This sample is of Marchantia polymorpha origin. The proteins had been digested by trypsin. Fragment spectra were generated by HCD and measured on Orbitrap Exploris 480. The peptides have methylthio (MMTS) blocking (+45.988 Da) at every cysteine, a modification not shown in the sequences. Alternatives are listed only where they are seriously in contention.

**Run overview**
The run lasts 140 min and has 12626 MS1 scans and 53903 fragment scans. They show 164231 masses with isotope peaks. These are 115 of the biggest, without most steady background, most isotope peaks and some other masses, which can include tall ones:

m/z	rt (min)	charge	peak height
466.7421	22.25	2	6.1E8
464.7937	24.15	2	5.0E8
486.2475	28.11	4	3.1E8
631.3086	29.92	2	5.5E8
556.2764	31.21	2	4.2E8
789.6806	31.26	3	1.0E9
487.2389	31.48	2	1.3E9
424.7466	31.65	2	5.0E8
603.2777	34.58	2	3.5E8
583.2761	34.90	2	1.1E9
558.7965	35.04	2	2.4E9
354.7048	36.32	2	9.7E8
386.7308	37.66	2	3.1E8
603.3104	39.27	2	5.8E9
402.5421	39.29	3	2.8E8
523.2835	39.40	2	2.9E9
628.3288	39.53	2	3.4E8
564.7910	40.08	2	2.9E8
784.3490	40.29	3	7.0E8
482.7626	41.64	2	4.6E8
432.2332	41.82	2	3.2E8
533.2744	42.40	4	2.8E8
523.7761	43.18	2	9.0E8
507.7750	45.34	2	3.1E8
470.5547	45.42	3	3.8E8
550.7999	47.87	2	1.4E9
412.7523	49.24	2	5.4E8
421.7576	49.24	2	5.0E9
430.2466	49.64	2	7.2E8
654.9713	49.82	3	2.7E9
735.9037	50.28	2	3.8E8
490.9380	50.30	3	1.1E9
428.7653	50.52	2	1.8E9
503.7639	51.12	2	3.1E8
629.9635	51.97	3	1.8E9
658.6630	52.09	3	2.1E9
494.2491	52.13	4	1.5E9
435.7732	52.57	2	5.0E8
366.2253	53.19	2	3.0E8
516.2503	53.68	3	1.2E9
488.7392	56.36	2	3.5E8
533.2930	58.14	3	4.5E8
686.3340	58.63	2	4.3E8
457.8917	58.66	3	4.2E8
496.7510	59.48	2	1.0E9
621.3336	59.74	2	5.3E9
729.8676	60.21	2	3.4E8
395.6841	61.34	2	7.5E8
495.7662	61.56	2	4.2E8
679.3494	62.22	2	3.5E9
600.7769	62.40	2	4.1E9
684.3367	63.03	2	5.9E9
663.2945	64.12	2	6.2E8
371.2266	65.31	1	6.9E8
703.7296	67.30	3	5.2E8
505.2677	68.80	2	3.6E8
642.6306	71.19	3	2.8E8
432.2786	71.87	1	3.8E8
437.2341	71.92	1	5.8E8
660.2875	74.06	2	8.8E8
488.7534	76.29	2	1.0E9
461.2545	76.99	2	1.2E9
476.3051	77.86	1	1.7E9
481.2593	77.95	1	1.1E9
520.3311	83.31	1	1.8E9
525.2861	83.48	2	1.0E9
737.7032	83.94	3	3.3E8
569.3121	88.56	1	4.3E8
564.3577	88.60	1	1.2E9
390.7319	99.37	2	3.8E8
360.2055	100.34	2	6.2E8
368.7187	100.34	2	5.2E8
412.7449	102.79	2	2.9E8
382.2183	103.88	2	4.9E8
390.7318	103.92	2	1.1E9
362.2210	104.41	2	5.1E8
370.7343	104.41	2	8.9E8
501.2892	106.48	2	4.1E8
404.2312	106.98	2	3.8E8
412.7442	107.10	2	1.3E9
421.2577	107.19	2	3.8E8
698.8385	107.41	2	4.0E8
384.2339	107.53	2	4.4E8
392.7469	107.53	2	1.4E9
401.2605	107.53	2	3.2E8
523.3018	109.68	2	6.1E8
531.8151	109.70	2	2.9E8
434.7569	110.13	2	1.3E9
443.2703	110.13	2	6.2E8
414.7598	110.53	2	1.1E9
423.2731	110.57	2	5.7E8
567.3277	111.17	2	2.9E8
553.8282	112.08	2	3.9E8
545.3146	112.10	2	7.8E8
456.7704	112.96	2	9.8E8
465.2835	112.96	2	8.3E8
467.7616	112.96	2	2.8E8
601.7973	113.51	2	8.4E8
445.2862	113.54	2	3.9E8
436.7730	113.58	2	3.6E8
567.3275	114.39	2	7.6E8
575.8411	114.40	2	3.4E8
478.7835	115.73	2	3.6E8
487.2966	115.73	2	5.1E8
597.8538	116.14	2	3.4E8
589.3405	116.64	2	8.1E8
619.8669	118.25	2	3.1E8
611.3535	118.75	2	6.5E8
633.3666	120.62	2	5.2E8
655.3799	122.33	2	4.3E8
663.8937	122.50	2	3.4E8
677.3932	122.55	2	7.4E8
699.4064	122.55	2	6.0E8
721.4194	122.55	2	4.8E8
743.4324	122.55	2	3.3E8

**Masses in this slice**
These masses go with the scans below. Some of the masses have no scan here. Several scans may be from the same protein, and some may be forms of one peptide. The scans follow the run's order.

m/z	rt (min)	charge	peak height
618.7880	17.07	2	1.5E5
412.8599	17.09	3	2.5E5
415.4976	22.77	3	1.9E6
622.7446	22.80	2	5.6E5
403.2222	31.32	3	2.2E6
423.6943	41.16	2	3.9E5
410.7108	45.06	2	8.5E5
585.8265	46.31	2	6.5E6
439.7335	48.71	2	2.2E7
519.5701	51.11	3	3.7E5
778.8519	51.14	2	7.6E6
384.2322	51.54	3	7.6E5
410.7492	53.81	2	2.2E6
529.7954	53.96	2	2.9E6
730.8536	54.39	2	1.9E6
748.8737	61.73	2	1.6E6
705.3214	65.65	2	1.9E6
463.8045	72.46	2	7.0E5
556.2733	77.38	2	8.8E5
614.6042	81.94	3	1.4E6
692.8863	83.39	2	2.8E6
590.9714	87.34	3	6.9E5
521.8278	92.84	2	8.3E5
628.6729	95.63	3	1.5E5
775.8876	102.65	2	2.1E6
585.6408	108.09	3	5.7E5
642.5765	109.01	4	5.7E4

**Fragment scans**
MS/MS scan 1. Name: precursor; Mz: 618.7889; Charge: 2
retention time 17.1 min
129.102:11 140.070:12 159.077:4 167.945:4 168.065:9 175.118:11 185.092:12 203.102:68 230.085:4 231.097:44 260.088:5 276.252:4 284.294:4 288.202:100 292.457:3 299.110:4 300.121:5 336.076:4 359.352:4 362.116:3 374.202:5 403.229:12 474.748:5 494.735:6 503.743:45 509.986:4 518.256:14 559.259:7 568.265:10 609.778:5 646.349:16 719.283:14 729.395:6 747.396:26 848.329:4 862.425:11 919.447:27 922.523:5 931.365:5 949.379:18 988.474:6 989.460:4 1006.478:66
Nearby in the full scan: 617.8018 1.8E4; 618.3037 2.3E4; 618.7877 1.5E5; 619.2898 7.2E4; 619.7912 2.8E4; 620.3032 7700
Likeliest peptide: TESGDTKDDLR
ID confidence: firm
Fragment annotation: 288.202 y2 | 203.102 a2 | 1006.478 y9 | 503.743 y9++ | 231.097 b2 | 919.447 y8 | 747.396 y6 | 949.379 b9 | 646.349 y5 | 518.256 y4 | 403.229 y3 | 862.425 y7 | 175.118 y1 | 568.265 y10++ | 559.259 y10-H2O++ | 988.474 y9-H2O | 494.735 y9-H2O++ | 260.088 int SGD | 374.202 y6++ | 609.778 precursor-H2O++ | 300.121 b3-H2O | 931.365 b9-H2O | 989.460 y9-NH3

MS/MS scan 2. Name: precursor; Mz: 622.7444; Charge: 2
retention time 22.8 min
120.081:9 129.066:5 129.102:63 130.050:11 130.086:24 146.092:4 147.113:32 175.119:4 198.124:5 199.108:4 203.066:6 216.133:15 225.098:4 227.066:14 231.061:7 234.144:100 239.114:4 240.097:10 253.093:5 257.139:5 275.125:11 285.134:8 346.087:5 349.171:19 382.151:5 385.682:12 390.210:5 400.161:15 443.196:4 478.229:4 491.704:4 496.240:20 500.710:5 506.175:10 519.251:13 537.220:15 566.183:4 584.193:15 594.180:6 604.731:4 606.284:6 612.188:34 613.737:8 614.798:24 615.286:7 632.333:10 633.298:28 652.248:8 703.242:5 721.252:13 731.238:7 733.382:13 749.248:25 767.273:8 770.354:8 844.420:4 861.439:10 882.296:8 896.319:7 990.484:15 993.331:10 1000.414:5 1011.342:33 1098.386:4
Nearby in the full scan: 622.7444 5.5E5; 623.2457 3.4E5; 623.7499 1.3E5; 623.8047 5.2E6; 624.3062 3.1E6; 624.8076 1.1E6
Likeliest peptide: [Acetyl]-SDDDHHFDSK
ID confidence: firm
Fragment annotation: 234.144 y2 | 129.102 y1-H2O | 612.188 b5 | 1011.342 b8 | 147.113 y1 | 633.298 y5 | 749.248 b6 | 130.086 y1-NH3 | 496.240 y4 | 349.171 y3 | 537.220 int DHHF | 216.133 y2-H2O | 400.161 int HFD | 584.193 a5 | 227.066 b2-H2O | 721.252 a6 | 385.682 y6++ | 275.125 int HH | 130.050 b1 | 506.175 b8++ | 993.331 b8-H2O | 120.081 immonium F | 613.737 precursor-H2O++ | 770.354 y6 | 285.134 int HF | 896.319 b7 | 615.286 y5-H2O | 231.061 int DD | 731.238 b6-H2O | 203.066 int DS | 594.180 b5-H2O | 1000.414 y8 | 346.087 int DDD | 257.139 int HF-CO | 500.710 y8++ | 253.093 int DH | 478.229 y4-H2O | 443.196 y7++ | 491.704 y8-H2O++ | 225.098 int DH-CO

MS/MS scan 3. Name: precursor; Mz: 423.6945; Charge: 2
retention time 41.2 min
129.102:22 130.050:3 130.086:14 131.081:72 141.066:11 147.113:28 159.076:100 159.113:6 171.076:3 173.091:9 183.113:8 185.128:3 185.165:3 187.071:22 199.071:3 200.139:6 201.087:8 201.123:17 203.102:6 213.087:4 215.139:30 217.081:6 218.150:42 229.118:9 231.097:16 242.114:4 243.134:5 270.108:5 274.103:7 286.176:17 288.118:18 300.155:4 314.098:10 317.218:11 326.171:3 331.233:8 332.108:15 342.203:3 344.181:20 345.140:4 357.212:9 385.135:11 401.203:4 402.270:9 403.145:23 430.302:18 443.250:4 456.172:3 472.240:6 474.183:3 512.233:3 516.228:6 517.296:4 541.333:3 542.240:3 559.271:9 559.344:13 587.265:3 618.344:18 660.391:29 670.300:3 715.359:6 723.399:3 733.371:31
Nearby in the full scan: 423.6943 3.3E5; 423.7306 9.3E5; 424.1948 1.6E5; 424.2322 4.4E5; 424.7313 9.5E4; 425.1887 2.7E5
Likeliest peptide: EASDEPAK
ID confidence: tentative
Fragment annotation: 218.150 y2 | 147.113 y1 | 403.145 b4 | 129.102 y1-H2O | 288.118 b3 | 201.123 y2-NH3 | 332.108 int SDE | 130.086 y1-NH3 | 385.135 b4-H2O | 314.098 int SDE-H2O | 173.091 a2 | 559.271 y5 | 201.087 b2 | 274.103 int ASD | 200.139 y2-H2O | 270.108 b3-H2O | 542.240 y5-NH3

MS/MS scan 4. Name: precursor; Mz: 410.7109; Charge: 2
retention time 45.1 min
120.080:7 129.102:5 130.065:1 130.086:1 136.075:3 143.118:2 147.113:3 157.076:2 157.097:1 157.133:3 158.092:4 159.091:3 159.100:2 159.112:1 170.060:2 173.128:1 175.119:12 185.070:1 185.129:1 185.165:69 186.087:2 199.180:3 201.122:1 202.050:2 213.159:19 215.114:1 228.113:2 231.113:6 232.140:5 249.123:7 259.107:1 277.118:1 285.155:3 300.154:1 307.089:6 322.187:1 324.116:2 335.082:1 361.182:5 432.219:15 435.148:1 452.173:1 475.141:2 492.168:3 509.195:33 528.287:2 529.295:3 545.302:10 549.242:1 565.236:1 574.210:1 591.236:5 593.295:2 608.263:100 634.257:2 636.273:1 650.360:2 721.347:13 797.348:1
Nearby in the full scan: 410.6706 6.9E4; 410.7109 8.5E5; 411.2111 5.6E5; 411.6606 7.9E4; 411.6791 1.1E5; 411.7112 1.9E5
Likeliest peptide: VIVGQCR
ID confidence: good
Fragment annotation: 608.263 y5 | 185.165 a2 | 509.195 y4 | 213.159 b2 | 721.347 y6 | 175.119 y1 | 307.089 y2-NH3 | 591.236 y5-NH3 | 129.102 int VG-CO | 158.092 y1-NH3 | 285.155 int VGQ | 492.168 y4-NH3 | 186.087 int GQ | 324.116 y2 | 452.173 y3 | 335.082 int GQC | 435.148 y3-NH3 | 157.097 int VG

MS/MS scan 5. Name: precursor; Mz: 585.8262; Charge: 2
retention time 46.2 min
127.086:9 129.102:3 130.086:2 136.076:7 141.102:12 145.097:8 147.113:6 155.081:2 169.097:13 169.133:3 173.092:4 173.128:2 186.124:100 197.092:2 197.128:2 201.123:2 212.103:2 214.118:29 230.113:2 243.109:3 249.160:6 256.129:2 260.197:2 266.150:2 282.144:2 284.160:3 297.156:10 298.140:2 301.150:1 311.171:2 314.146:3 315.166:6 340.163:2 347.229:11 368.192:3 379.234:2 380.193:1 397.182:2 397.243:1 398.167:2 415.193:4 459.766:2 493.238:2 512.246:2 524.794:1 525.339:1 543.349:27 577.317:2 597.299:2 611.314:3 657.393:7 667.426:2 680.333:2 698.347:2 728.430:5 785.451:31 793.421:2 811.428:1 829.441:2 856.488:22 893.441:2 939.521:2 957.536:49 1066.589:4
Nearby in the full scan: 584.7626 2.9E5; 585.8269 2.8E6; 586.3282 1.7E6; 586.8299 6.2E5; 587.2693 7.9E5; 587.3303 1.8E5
Likeliest peptide: NVTAGANPVSIK
ID confidence: firm
Fragment annotation: 186.124 a2 | 957.536 y10 | 785.451 y8 | 214.118 b2 | 543.349 y5 | 856.488 y9 | 347.229 y3 | 297.156 b3-H2O | 145.097 int TA-CO | 657.393 y6 | 147.113 y1 | 315.166 b3 | 728.430 y7 | 173.092 int TA | 284.160 int PVS | 129.102 y1-H2O | 368.192 b4-H2O | 243.109 int GAN | 169.133 int PV-CO | 314.146 int AGAN | 130.086 y1-NH3 | 311.171 int NPV | 266.150 int PVS-H2O | 201.123 int VT | 893.441 b10-H2O | 197.092 b2-NH3 | 173.128 int VT-CO | 230.113 int TAG | 939.521 y10-H2O | 260.197 y2 | 298.140 b3-NH3 | 212.103 int NP | 577.317 precursor-NH3++ | 340.163 int GANP | 155.081 int TA-H2O | 197.128 int PV | 397.243 int PVSI | 301.150 int TAGA | 525.339 y5-H2O

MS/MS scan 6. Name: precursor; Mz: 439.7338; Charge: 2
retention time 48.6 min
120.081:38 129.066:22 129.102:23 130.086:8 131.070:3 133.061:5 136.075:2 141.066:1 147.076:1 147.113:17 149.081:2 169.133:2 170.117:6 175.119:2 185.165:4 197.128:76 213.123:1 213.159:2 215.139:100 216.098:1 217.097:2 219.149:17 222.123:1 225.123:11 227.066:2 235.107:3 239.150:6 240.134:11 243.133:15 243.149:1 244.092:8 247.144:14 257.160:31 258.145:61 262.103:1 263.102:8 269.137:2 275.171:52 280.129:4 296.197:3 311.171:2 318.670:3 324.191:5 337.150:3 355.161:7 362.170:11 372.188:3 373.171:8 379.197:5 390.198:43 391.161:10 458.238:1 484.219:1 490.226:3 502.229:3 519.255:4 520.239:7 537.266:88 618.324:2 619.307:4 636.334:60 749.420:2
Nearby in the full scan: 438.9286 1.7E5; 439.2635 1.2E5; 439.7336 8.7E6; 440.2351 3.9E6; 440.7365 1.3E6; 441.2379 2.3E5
Likeliest peptide: EIVFDQK
ID confidence: firm
Fragment annotation: 215.139 a2 | 537.266 y4 | 258.145 y2-NH3 | 636.334 y5 | 275.171 y2 | 390.198 y3 | 120.081 immonium F | 257.160 y2-H2O | 129.102 y1-H2O | 147.113 y1 | 219.149 int VF-CO | 243.133 b2 | 247.144 int VF | 225.123 b2-H2O | 362.170 int VFD | 391.161 int FDQ | 130.086 y1-NH3 | 244.092 int DQ | 373.171 y3-NH3 | 263.102 int FD | 520.239 y4-NH3 | 324.191 b3-H2O | 185.165 int IV-CO | 619.307 y5-NH3 | 519.255 y4-H2O | 490.226 int VFDQ | 235.107 int FD-CO | 318.670 y5++ | 372.188 y3-H2O | 749.420 y6 | 213.159 int IV | 269.137 y4++ | 618.324 y5-H2O | 216.098 int DQ-CO

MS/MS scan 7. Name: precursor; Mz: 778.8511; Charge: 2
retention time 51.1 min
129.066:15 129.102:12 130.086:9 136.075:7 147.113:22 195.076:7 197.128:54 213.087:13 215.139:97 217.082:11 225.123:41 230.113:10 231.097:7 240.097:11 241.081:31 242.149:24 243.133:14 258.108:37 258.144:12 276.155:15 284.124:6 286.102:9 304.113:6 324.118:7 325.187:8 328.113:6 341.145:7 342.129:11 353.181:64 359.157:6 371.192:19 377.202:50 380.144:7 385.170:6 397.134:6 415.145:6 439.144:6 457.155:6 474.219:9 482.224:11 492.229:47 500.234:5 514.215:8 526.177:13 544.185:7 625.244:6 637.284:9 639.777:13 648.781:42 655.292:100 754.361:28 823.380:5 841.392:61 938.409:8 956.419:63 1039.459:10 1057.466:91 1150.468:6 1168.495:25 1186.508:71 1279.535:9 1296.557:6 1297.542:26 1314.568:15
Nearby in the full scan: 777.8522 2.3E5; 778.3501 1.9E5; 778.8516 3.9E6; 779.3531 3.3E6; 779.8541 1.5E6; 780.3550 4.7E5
Likeliest peptide: ELQETDSVYDTEK
ID confidence: firm
Fragment annotation: 655.292 y5 | 215.139 a2 | 1057.466 y9 | 1186.508 y10 | 353.181 b3-H2O | 956.419 y8 | 841.392 y7 | 377.202 y3 | 492.229 y4 | 648.781 y11-H2O++ | 225.123 b2-H2O | 258.108 int QE | 754.361 y6 | 1297.542 y11-NH3 | 1168.495 y10-H2O | 242.149 int LQ | 147.113 y1 | 371.192 b3 | 276.155 y2 | 1314.568 y11 | 243.133 b2 | 213.087 int ET-H2O | 129.102 y1-H2O | 258.144 y2-H2O | 217.082 int TD | 482.224 b4-H2O | 240.097 int QE-H2O | 1039.459 y9-H2O | 230.113 int QE-CO | 637.284 y5-H2O | 474.219 y4-H2O | 130.086 y1-NH3 | 286.102 int TDS-H2O | 938.409 y8-H2O | 380.144 int YDT | 341.145 int QET-H2O | 136.075 immonium Y | 231.097 int ET | 1296.557 y11-H2O | 304.113 int TDS | 359.157 int QET | 500.234 b4 | 823.380 y7-H2O

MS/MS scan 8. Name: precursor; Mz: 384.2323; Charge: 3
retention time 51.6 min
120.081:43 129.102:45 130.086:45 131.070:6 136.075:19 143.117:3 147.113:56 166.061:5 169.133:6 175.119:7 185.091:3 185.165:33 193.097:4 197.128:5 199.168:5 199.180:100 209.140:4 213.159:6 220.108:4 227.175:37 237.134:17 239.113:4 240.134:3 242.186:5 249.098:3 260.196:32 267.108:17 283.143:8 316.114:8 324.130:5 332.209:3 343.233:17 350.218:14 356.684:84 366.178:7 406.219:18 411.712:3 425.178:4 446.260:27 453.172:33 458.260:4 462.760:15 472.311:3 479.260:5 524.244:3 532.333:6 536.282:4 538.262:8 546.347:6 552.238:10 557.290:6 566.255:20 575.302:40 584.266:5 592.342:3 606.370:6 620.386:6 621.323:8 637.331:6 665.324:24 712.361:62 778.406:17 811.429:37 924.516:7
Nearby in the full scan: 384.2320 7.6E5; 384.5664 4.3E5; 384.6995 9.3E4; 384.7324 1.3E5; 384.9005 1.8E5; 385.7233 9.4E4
Likeliest peptide: IILVHEGEIK
ID confidence: firm
Fragment annotation: 199.180 a2 | 356.684 y6++ | 712.361 y6 | 147.113 y1 | 130.086 y1-NH3 | 129.102 y1-H2O | 575.302 y5 | 811.429 y7 | 227.175 b2 | 185.165 int LV-CO | 453.172 int HEGE | 260.196 y2 | 446.260 y4 | 406.219 y7++ | 267.108 int HE | 237.134 int VH | 462.760 y8++ | 350.218 int LVH | 316.114 int EGE | 924.516 y8 | 366.178 int VHE | 557.290 y5-H2O | 213.159 int LV | 324.130 int HEG | 479.260 int LVHE | 242.186 y2-H2O | 209.140 int VH-CO | 239.113 int HE-CO | 249.098 int HE-H2O

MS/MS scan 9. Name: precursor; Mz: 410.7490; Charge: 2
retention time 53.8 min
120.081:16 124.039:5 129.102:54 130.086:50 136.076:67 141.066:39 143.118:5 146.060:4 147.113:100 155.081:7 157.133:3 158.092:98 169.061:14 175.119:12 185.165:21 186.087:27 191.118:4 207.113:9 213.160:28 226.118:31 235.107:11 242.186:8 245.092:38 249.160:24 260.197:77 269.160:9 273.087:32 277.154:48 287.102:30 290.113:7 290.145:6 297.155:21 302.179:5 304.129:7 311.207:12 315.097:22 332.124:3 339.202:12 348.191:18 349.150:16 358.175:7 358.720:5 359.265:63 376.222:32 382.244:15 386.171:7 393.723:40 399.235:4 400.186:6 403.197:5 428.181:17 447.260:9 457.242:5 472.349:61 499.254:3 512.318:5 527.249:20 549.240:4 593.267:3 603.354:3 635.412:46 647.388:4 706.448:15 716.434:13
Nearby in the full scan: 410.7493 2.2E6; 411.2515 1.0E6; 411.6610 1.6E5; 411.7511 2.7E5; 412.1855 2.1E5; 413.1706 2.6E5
Likeliest peptide: NAYIVIK
ID confidence: firm
Fragment annotation: 147.113 y1 | 158.092 a2 | 260.197 y2 | 136.076 immonium Y | 359.265 y3 | 472.349 y4 | 129.102 y1-H2O | 130.086 y1-NH3 | 277.154 int YI | 635.412 y5 | 376.222 int YIV | 213.160 int IV | 186.087 b2 | 249.160 int YI-CO | 185.165 int IV-CO | 348.191 int AYI | 349.150 b3 | 706.448 y6 | 169.061 b2-NH3 | 235.107 int AY | 447.260 int AYIV | 207.113 int AY-CO | 242.186 y2-H2O | 332.124 b3-NH3

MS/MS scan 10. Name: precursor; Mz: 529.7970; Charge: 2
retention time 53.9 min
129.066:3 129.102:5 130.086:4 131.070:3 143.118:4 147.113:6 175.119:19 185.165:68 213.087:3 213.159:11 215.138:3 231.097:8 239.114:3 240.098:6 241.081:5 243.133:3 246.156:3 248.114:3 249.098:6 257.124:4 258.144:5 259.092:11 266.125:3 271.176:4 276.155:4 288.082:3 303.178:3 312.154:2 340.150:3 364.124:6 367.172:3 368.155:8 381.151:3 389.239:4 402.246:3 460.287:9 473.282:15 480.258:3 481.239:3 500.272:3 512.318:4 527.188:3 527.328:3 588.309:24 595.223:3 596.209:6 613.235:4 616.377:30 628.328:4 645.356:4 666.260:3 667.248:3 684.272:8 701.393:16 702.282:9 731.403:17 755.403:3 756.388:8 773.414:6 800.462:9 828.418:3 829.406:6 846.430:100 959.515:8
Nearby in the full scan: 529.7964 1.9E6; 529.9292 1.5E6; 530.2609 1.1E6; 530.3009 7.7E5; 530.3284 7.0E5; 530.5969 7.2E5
Likeliest peptide: VIN[Deamidated]DGVTIAR
ID confidence: firm
Fragment annotation: 846.430 y8 | 185.165 a2 | 616.377 y6 | 175.119 y1 | 731.403 y7 | 213.159 b2 | 460.287 y4 | 959.515 y9 | 829.406 y8-NH3 | 258.144 int GVT | 271.176 y5-H2O++ | 828.418 y8-H2O | 480.258 y9++ | 288.082 int N[Deamidated]DG | 215.138 int TI | 246.156 y2

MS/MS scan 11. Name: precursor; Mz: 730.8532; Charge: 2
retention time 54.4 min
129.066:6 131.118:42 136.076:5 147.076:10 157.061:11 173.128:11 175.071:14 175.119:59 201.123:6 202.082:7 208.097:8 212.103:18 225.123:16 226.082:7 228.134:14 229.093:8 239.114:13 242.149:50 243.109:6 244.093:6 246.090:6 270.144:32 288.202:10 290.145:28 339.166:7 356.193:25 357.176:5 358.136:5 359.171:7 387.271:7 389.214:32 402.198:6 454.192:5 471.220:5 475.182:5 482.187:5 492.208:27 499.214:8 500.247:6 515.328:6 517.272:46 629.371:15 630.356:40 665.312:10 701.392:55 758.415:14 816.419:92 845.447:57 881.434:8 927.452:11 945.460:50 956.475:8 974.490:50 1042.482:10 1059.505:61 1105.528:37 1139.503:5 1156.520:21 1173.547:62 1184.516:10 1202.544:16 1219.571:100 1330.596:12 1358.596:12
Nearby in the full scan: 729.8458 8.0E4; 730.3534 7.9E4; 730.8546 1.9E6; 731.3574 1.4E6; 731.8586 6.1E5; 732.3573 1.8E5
Likeliest peptide: SSLNNEDALQVDR
ID confidence: firm
Fragment annotation: 816.419 y7 | 1173.547 y10 | 1059.505 y9 | 175.119 y1 | 701.392 y6 | 945.460 y8 | 517.272 y4 | 630.356 y5 | 389.214 y3 | 270.144 b3-H2O | 290.145 y2 | 1156.520 y10-NH3 | 228.134 int LN | 175.071 b2 | 927.452 y8-H2O | 157.061 b2-H2O | 173.128 int SL-CO | 147.076 a2 | 1042.482 y9-NH3 | 229.093 int NN | 499.214 b5-NH3 | 226.082 int NE-H2O | 201.123 int SL | 402.198 b4 | 500.247 y4-NH3 | 244.093 int NE | 471.220 int LNNE | 358.136 int NNE
Likely interfering peptide: LQNMESENQVLR, 2+, precursor 730.86. Ions: 242.149 b2 | 288.202 y2 | 356.193 b3 | 387.271 y3 | 515.328 y4 | 629.371 y5 | 758.415 y6 | 845.447 y7 | 974.490 y8 | 1105.528 y9 | 1219.571 y10

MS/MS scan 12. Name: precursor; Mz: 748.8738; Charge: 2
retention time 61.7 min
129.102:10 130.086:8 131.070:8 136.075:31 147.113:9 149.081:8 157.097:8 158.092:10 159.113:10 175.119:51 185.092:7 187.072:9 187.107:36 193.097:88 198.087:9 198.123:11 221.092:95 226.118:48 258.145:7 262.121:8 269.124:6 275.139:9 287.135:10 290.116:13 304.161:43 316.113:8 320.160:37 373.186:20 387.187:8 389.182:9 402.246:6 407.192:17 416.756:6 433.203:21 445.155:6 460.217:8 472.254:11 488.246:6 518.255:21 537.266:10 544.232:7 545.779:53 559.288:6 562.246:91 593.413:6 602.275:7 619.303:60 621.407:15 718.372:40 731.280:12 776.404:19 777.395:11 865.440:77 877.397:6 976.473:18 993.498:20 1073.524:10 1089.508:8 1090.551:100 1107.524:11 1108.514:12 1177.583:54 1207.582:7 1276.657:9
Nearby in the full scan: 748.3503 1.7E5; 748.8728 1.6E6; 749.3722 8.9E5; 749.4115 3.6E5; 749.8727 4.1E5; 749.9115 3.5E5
Likeliest peptide: GYVSPQFVTNQEK
ID confidence: firm
Fragment annotation: 1090.551 y9 | 221.092 b2 | 193.097 a2 | 865.440 y7 | 619.303 y5 | 1177.583 y10 | 545.779 y9++ | 226.118 int PQ | 718.372 y6 | 320.160 b3 | 187.107 int VS | 136.075 immonium Y | 518.255 y4 | 373.186 int PQF | 993.498 y8 | 976.473 y8-NH3 | 407.192 b4 | 472.254 int PQFV | 198.123 int PQ-CO | 1073.524 y9-NH3 | 159.113 int VS-CO | 129.102 y1-H2O | 537.266 y9-NH3++ | 1276.657 y11 | 147.113 y1 | 389.182 b4-H2O | 130.086 y1-NH3 | 460.217 int SPQF | 157.097 int SP-CO | 387.187 y3-NH3 | 602.275 y5-NH3 | 185.092 int SP | 258.145 y2-H2O | 488.246 y8-H2O++

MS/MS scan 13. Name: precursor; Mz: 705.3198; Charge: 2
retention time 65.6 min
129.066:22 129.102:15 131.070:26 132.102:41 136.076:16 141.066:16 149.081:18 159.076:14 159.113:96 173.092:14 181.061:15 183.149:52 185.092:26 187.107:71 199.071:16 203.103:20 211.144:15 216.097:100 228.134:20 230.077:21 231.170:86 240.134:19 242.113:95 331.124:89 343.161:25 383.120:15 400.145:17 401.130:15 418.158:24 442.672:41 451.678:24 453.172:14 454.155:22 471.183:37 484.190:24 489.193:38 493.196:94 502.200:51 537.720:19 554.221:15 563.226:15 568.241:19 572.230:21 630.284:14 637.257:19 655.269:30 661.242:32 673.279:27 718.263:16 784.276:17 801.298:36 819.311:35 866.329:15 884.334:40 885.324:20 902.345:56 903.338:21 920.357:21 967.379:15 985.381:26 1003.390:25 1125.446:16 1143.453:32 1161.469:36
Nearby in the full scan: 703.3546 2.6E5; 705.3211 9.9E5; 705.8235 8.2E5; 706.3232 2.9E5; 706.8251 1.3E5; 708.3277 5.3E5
Likeliest peptide: TNDSAGDGTTTASVL
ID confidence: firm
Fragment annotation: 216.097 b2 | 331.124 b3 | 231.170 y2 | 902.345 b10-H2O | 132.102 y1 | 489.193 b5 | 471.183 b5-H2O | 801.298 b9-H2O | 1161.469 b13-H2O | 819.311 b9 | 661.242 b7 | 1003.390 b11-H2O | 418.158 b4 | 903.338 b10-NH3 | 920.357 b10 | 230.077 int GDG | 400.145 b4-H2O | 718.263 b8 | 199.071 b2-NH3 | 401.130 b4-NH3

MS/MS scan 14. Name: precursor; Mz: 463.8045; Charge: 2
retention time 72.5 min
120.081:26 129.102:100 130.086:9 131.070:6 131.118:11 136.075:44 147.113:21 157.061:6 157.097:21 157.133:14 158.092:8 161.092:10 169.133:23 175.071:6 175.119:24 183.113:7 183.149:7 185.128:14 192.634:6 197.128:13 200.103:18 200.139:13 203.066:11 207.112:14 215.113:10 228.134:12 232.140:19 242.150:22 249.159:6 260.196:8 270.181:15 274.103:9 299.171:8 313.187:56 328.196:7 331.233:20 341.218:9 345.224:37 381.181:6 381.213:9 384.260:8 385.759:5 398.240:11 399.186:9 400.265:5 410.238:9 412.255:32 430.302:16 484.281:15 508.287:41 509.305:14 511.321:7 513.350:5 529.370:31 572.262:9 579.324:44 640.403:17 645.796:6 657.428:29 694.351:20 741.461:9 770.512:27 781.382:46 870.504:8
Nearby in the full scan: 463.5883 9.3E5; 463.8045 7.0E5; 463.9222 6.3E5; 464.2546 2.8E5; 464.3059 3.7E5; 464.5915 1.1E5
Likeliest peptide: GVLQVVAIK
ID confidence: firm
Fragment annotation: 129.102 a2 | 529.370 y5 | 657.428 y6 | 770.512 y7 | 147.113 y1 | 157.097 b2 | 331.233 y3 | 640.403 y6-NH3 | 430.302 y4 | 270.181 b3 | 398.240 b4 | 341.218 int VLQ | 130.086 y1-NH3 | 381.213 b4-NH3 | 260.196 y2 | 385.759 y7++
Likely interfering peptide: IAQVPVSDAYLGR, 3+, precursor 463.59. Ions: 175.119 y1 | 185.128 b2 | 232.140 y2 | 313.187 b3 | 345.224 y3 | 412.255 b4 | 508.287 y4 | 509.305 b5 | 579.324 y5 | 694.351 y6 | 781.382 y7

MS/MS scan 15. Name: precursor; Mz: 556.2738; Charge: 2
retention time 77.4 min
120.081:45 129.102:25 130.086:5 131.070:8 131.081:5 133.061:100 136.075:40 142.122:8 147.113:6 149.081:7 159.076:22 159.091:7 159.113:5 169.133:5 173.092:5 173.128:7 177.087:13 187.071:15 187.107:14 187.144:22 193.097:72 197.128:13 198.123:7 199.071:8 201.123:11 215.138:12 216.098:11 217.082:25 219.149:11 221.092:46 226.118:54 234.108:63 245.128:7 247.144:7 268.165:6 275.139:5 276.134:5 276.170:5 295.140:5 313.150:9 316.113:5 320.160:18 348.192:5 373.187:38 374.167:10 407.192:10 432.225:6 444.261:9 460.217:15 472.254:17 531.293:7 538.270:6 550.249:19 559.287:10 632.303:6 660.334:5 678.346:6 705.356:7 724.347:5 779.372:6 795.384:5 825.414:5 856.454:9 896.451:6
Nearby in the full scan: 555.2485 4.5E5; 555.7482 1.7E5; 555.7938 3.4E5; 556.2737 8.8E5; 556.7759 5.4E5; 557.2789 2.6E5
Compared with scan 12, this peptide measures about 385.20 Da lighter. Shared peaks include scan 12's b2, b3 and b4. Shifted by that mass: scan 12's y4 to 133.061 (y1 here), y5 to 234.108 (y2 here), y9 to 705.356 (y6 here).
Likeliest peptide: GYVSPQFVTN
ID confidence: firm
Fragment annotation: 133.061 y1 | 193.097 a2 | 234.108 y2 | 226.118 int PQ | 221.092 b2 | 120.081 immonium F | 136.075 immonium Y | 373.187 int PQF | 217.082 y2-NH3 | 320.160 b3 | 472.254 int PQFV | 460.217 int SPQF | 187.107 int VS | 216.098 y2-H2O | 219.149 int FV-CO | 201.123 int VT | 407.192 b4 | 313.150 int SPQ | 173.128 int VT-CO | 705.356 y6 | 198.123 int PQ-CO | 247.144 int FV | 779.372 b7 | 632.303 b6 | 276.134 int QF | 159.113 int VS-CO | 348.192 int FVT | 295.140 int SPQ-H2O

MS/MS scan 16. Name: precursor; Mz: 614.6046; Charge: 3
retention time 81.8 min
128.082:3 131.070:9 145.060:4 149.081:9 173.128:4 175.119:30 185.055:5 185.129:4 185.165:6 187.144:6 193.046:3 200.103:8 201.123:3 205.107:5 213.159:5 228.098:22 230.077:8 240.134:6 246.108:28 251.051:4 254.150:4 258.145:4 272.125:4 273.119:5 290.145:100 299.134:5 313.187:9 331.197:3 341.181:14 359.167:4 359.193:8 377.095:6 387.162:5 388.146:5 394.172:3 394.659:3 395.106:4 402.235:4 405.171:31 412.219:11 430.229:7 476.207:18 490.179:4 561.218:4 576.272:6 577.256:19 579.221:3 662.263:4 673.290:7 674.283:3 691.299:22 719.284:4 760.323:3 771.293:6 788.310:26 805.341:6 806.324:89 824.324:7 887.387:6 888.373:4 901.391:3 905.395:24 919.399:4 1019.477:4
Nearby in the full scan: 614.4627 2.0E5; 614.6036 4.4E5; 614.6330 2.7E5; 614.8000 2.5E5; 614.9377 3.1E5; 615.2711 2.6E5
Likeliest peptide: no confident match

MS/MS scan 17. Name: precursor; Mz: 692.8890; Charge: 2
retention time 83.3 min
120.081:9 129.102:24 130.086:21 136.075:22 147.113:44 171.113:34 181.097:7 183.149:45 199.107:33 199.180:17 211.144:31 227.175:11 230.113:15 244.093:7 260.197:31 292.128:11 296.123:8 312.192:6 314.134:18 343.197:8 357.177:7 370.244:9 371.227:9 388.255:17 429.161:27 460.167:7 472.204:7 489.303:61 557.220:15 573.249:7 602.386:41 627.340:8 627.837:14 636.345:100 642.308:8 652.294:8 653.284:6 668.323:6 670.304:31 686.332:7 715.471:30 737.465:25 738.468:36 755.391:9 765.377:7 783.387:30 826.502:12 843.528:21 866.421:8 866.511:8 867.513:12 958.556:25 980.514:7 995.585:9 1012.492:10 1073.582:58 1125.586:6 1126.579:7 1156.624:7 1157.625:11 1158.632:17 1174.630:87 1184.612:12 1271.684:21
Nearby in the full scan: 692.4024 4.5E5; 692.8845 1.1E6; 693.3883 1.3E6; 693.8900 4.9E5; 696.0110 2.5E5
Likeliest peptide: LPTDDQLLTQIK
ID confidence: firm
Fragment annotation: 636.345 y11++ | 1174.630 y10 | 489.303 y4 | 1073.582 y9 | 183.149 a2 | 147.113 y1 | 602.386 y5 | 171.113 int PT-CO | 199.107 int PT | 260.197 y2 | 211.144 b2 | 670.304 b6 | 783.387 b7 | 715.471 y6 | 429.161 int PTDD | 958.556 y8 | 129.102 y1-H2O | 130.086 y1-NH3 | 843.528 y7 | 1271.684 y11 | 314.134 int PTD | 388.255 y3 | 199.180 int LL-CO | 557.220 int PTDDQ | 230.113 int TQ | 627.837 y11-NH3++ | 826.502 y7-NH3 | 227.175 int LL | 371.227 y3-NH3 | 370.244 y3-H2O | 755.391 a7 | 627.340 y11-H2O++ | 652.294 b6-H2O | 642.308 a6 | 343.197 int LTQ | 296.123 int PTD-H2O | 244.093 int DQ | 181.097 int PT-H2O | 357.177 int DQL | 1156.624 y10-H2O | 472.204 int DDQL | 765.377 b7-H2O | 460.167 int TDDQ | 1126.579 b10 isotope | 312.192 b3 | 1125.586 b10

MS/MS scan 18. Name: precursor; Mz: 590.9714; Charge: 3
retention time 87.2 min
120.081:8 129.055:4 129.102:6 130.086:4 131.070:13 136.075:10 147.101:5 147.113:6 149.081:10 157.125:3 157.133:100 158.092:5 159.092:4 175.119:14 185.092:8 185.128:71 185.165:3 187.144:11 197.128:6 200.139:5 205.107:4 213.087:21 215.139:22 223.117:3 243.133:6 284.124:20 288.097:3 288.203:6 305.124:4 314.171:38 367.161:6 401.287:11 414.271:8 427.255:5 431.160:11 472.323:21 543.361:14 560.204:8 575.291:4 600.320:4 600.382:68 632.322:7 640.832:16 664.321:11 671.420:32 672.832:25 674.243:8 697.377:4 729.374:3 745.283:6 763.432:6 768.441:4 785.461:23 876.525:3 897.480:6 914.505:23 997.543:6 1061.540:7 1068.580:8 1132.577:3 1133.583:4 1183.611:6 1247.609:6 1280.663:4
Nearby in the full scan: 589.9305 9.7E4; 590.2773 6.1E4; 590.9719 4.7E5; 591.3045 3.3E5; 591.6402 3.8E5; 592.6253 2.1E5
Likeliest peptide: AIELPDAM[Oxidation]ENAGAALIR
ID confidence: firm
Fragment annotation: 157.133 a2 | 185.128 b2 | 600.382 y6 | 314.171 b3 | 671.420 y7 | 672.832 y13++ | 914.505 y9 | 785.461 y8 | 215.139 int IE-CO | 472.323 y4 | 213.087 int PD | 284.124 int PDA | 640.832 y13-CH4SO++ | 175.119 y1 | 543.361 y5 | 664.321 y13-NH3++ | 401.287 y3 | 431.160 int PDAM[Oxidation] | 674.243 int PDAM[Oxidation]EN | 560.204 int PDAM[Oxidation]E | 1068.580 y11-CH4SO | 185.092 int PD-CO | 1061.540 y10 | 288.203 y2 | 997.543 y10-CH4SO | 1183.611 y12-CH4SO | 897.480 y9-NH3 | 243.133 int IE | 1247.609 y12 | 427.255 b4 | 158.092 y1-NH3 | 768.441 y8-NH3 | 1133.583 y11 isotope | 1280.663 y13-CH4SO | 697.377 y14-CH4SO++ | 729.374 y14++ | 1132.577 y11

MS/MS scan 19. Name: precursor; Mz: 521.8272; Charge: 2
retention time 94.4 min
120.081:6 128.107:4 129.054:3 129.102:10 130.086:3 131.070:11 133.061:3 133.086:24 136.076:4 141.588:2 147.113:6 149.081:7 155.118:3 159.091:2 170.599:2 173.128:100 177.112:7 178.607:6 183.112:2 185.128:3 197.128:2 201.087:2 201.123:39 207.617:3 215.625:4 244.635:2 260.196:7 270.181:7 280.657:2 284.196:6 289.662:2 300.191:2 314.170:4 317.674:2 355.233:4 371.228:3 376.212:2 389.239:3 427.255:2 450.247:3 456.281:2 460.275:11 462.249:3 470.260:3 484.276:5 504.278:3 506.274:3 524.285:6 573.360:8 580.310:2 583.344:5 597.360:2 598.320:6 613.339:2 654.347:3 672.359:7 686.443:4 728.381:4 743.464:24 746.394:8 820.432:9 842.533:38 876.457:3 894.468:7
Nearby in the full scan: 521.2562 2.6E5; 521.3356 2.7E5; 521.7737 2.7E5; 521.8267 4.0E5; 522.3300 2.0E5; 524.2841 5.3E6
Likeliest peptide: TVVGLIAELK
ID confidence: firm
Fragment annotation: 173.128 a2 | 201.123 b2 | 842.533 y8 | 743.464 y7 | 460.275 y4 | 129.102 y1-H2O | 573.360 y5 | 260.196 y2 | 270.181 int VGL | 147.113 y1 | 284.196 int GLI | 314.170 int IAE | 686.443 y6 | 355.233 int GLIA | 130.086 y1-NH3 | 389.239 y3 | 371.228 y3-H2O | 185.128 int IA | 201.087 int AE | 427.255 int LIAE | 183.112 b2-H2O | 300.191 b3

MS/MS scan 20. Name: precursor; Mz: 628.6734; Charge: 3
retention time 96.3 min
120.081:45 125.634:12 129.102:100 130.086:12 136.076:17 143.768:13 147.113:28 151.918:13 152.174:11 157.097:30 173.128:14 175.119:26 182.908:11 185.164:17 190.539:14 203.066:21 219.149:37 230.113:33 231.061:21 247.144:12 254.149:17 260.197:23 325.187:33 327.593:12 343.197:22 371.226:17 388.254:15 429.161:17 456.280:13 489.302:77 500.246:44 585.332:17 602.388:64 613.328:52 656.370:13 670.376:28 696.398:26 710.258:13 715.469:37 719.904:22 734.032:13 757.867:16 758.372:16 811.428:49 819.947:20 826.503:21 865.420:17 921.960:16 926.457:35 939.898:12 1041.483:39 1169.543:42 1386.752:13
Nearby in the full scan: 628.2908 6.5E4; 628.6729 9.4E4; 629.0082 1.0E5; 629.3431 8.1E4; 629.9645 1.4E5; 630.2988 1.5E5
Compared with scan 17, this peptide measures about 499.23 Da heavier. The peaks in common include that scan's y1, y2, y3, y4, y5 and y6. Shifted by that mass: that scan's b3 to 811.428 (b7 here), b6 to 1169.543 (b10 here).
Likeliest peptide: DDLRLPTDDQLLTQIK
ID confidence: firm
Fragment annotation: 129.102 y1-H2O | 489.302 y4 | 602.388 y5 | 613.328 b5 | 811.428 b7 | 500.246 b4 | 1169.543 b10 | 1041.483 b9 | 715.469 y6 | 926.457 b8 | 325.187 int LTQ-H2O | 230.113 int TQ | 147.113 y1 | 260.197 y2 | 343.197 int LTQ | 826.503 y7-NH3 | 203.066 a2 | 231.061 b2 | 585.332 a5 | 429.161 int PTDD | 371.226 y3-NH3 | 388.254 y3 | 456.280 int QLLT | 130.086 y1-NH3

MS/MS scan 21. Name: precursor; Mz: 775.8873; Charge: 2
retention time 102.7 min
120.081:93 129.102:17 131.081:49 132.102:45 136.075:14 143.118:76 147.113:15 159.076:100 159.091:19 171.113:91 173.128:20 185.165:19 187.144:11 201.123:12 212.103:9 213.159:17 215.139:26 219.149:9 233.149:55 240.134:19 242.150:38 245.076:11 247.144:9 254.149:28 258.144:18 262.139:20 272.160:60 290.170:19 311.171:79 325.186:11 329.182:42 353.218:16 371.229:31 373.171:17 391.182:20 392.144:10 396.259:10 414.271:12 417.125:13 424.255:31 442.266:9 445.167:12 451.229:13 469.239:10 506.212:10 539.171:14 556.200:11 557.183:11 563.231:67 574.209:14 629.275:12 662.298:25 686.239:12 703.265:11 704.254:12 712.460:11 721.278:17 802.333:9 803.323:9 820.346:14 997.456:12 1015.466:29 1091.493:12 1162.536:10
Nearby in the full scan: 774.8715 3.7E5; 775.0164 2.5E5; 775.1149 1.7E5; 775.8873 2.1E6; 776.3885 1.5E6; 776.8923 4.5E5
Likeliest peptide: AVASISAGNDEFVGTL
ID confidence: firm
Fragment annotation: 159.076 int AS | 120.081 immonium F | 171.113 b2 | 311.171 b4-H2O | 143.118 a2 | 272.160 y3-H2O | 233.149 y2 | 131.081 int AS-CO | 132.102 y1 | 329.182 b4 | 242.150 b3 | 371.229 y4-H2O | 424.255 b5-H2O | 1015.466 b11 | 215.139 y2-H2O | 173.128 int SI-CO | 290.170 y3 | 240.134 int VAS-H2O | 258.144 int VAS | 201.123 int SI | 414.271 a5 | 997.456 b11-H2O | 1091.493 y11-H2O | 245.076 int DE | 1162.536 b12 | 392.144 int DEF | 219.149 int FV-CO | 442.266 b5 | 247.144 int FV

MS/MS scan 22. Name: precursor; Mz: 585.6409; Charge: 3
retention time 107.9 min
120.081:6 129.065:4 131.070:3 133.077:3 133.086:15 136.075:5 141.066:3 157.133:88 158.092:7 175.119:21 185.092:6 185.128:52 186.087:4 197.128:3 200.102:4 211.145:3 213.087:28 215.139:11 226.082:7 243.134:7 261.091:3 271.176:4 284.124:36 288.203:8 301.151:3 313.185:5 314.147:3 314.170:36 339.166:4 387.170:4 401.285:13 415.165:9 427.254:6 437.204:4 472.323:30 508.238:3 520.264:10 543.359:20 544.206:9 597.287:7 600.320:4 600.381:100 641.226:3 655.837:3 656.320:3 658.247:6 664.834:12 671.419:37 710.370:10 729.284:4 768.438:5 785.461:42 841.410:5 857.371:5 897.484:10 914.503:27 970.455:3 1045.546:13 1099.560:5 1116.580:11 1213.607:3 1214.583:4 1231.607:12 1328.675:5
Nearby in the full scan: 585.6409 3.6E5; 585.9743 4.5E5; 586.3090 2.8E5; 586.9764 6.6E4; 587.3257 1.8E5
Compared with scan 18, this peptide measures about 15.99 Da lighter. Recurring here: scan 18's y2, y3, y4, y5, y6, y7, y8 and y9. Moved by the same mass, divided by the ion's charge: that scan's y10 to 1045.546, y11 to 1116.580, y12 to 1231.607, y13++ to 664.834.
Likeliest peptide: AIELPDAMENAGAALIR
ID confidence: firm
Fragment annotation: 600.381 y6 | 157.133 a2 | 185.128 b2 | 785.461 y8 | 671.419 y7 | 314.170 b3 | 284.124 int PDA | 472.323 y4 | 213.087 int PD | 914.503 y9 | 175.119 y1 | 543.359 y5 | 1045.546 y10 | 401.285 y3 | 664.834 y13++ | 1231.607 y12 | 215.139 int IE-CO | 1116.580 y11 | 897.484 y9-NH3 | 710.370 b7 | 544.206 int PDAME | 415.165 int PDAM | 288.203 y2 | 158.092 y1-NH3 | 243.134 int IE | 427.254 b4 | 658.247 int PDAMEN | 185.092 int PD-CO | 841.410 b8 | 768.438 y8-NH3 | 1099.560 y11-NH3 | 313.185 int GAAL | 200.102 int AGA | 271.176 y2-NH3 | 129.065 int AG | 1214.583 y12-NH3 | 186.087 int NA | 314.147 int NAGA | 261.091 int ME | 970.455 b9 | 656.320 y13-NH3++ | 211.145 int LP | 1213.607 y12-H2O

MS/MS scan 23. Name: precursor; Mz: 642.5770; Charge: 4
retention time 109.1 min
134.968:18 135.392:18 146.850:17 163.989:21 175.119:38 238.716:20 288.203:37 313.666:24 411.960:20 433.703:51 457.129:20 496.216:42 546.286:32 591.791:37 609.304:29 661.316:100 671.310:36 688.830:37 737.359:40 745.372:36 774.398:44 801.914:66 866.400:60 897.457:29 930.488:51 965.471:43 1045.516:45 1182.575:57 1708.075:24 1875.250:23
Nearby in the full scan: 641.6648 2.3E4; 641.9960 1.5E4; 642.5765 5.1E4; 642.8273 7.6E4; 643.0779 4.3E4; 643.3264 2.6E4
Likeliest peptide: DAAHTLQEVLLGHHDGVIDEELR
ID confidence: firm
Fragment annotation: 661.316 y5 | 801.914 y14++ | 866.400 b8 | 1182.575 y10 | 433.703 b8++ | 930.488 y8 | 1045.516 y9 | 774.398 y6 | 965.471 b9 | 496.216 b5 | 737.359 b7 | 175.119 y1 | 591.791 y10++ | 688.830 y12++ | 288.203 y2 | 745.372 y13++ | 546.286 y4 | 897.457 b17++ | 609.304 b6

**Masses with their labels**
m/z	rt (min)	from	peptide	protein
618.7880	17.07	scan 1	TESGDTKDDLR	Translation initiation factor 5A C-terminal domain-containing protein (A0A176VUV1)
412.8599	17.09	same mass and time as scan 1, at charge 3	TESGDTKDDLR	Translation initiation factor 5A C-terminal domain-containing protein (A0A176VUV1)
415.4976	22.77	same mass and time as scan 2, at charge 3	[Acetyl]-SDDDHHFDSK	Translation initiation factor 5A C-terminal domain-containing protein (A0A176VUV1)
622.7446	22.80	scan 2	[Acetyl]-SDDDHHFDSK	Translation initiation factor 5A C-terminal domain-containing protein (A0A176VUV1)
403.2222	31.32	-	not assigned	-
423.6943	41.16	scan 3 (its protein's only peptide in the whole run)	EASDEPAK (uncertain)	Uncharacterized protein (A0A176VDI3), if the peptide is right (rests on one peptide)
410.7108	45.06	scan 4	VIVGQCR	-
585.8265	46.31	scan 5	NVTAGANPVSIK	RuBisCO large subunit-binding protein subunit alpha, chloroplastic (A0A176WBB0)
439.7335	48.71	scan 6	EIVFDQK	RuBisCO large subunit-binding protein subunit alpha, chloroplastic (A0A176WBB0)
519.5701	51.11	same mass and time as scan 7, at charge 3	ELQETDSVYDTEK	RuBisCO large subunit-binding protein subunit alpha, chloroplastic (A0A176WBB0)
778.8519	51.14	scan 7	ELQETDSVYDTEK	RuBisCO large subunit-binding protein subunit alpha, chloroplastic (A0A176WBB0)
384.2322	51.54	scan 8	IILVHEGEIK	ABC-type xenobiotic transporter (A0A176VLG8)
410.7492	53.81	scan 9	NAYIVIK	Translation initiation factor 5A C-terminal domain-containing protein (A0A176VUV1)
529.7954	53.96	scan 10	VIN[Deamidated]DGVTIAR	RuBisCO large subunit-binding protein subunit alpha, chloroplastic (A0A176WBB0)
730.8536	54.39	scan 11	SSLNNEDALQVDR	ABC-type xenobiotic transporter (A0A176VLG8)
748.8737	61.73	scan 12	GYVSPQFVTNQEK	RuBisCO large subunit-binding protein subunit alpha, chloroplastic (A0A176WBB0)
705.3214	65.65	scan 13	TNDSAGDGTTTASVL	RuBisCO large subunit-binding protein subunit alpha, chloroplastic (A0A176WBB0)
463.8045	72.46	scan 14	GVLQVVAIK	RuBisCO large subunit-binding protein subunit alpha, chloroplastic (A0A176WBB0)
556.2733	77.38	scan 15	GYVSPQFVTN	RuBisCO large subunit-binding protein subunit alpha, chloroplastic (A0A176WBB0)
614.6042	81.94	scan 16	not assigned	-
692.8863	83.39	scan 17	LPTDDQLLTQIK	Translation initiation factor 5A C-terminal domain-containing protein (A0A176VUV1)
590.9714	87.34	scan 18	AIELPDAM[Oxidation]ENAGAALIR	RuBisCO large subunit-binding protein subunit alpha, chloroplastic (A0A176WBB0)
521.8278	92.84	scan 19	TVVGLIAELK	RuBisCO large subunit-binding protein subunit alpha, chloroplastic (A0A176WBB0)
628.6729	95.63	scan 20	DDLRLPTDDQLLTQIK	Translation initiation factor 5A C-terminal domain-containing protein (A0A176VUV1)
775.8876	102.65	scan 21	AVASISAGNDEFVGTL	RuBisCO large subunit-binding protein subunit alpha, chloroplastic (A0A176WBB0)
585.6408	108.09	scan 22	AIELPDAMENAGAALIR	RuBisCO large subunit-binding protein subunit alpha, chloroplastic (A0A176WBB0)
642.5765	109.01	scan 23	DAAHTLQEVLLGHHDGVIDEELR	ABC-type xenobiotic transporter (A0A176VLG8)

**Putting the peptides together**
- Scans 1, 2, 9, 17 and 20: 5 peptides of Translation initiation factor 5A C-terminal domain-containing protein (AXG93_2402s1310, A0A176VUV1). These scans cover residues 174-183, 202-208 and 278-300 of its 332 residues.
- Scans 5, 6, 7, 10, 12, 13, 14, 15, 18, 19, 21 and 22: 11 peptides of RuBisCO large subunit-binding protein subunit alpha, chloroplastic (AXG93_509s1240, A0A176WBB0). These scans cover residues 69-75, 112-138, 144-158, 169-180, 186-195, 209-224, 261-273, 332-340 and 415-427 of its 605 residues.
- Scans 8, 11 and 23: 3 peptides of ABC-type xenobiotic transporter (AXG93_2550s1470, A0A176VLG8). These scans cover residues 813-822, 1562-1584 and 1613-1625 of its 1640 residues.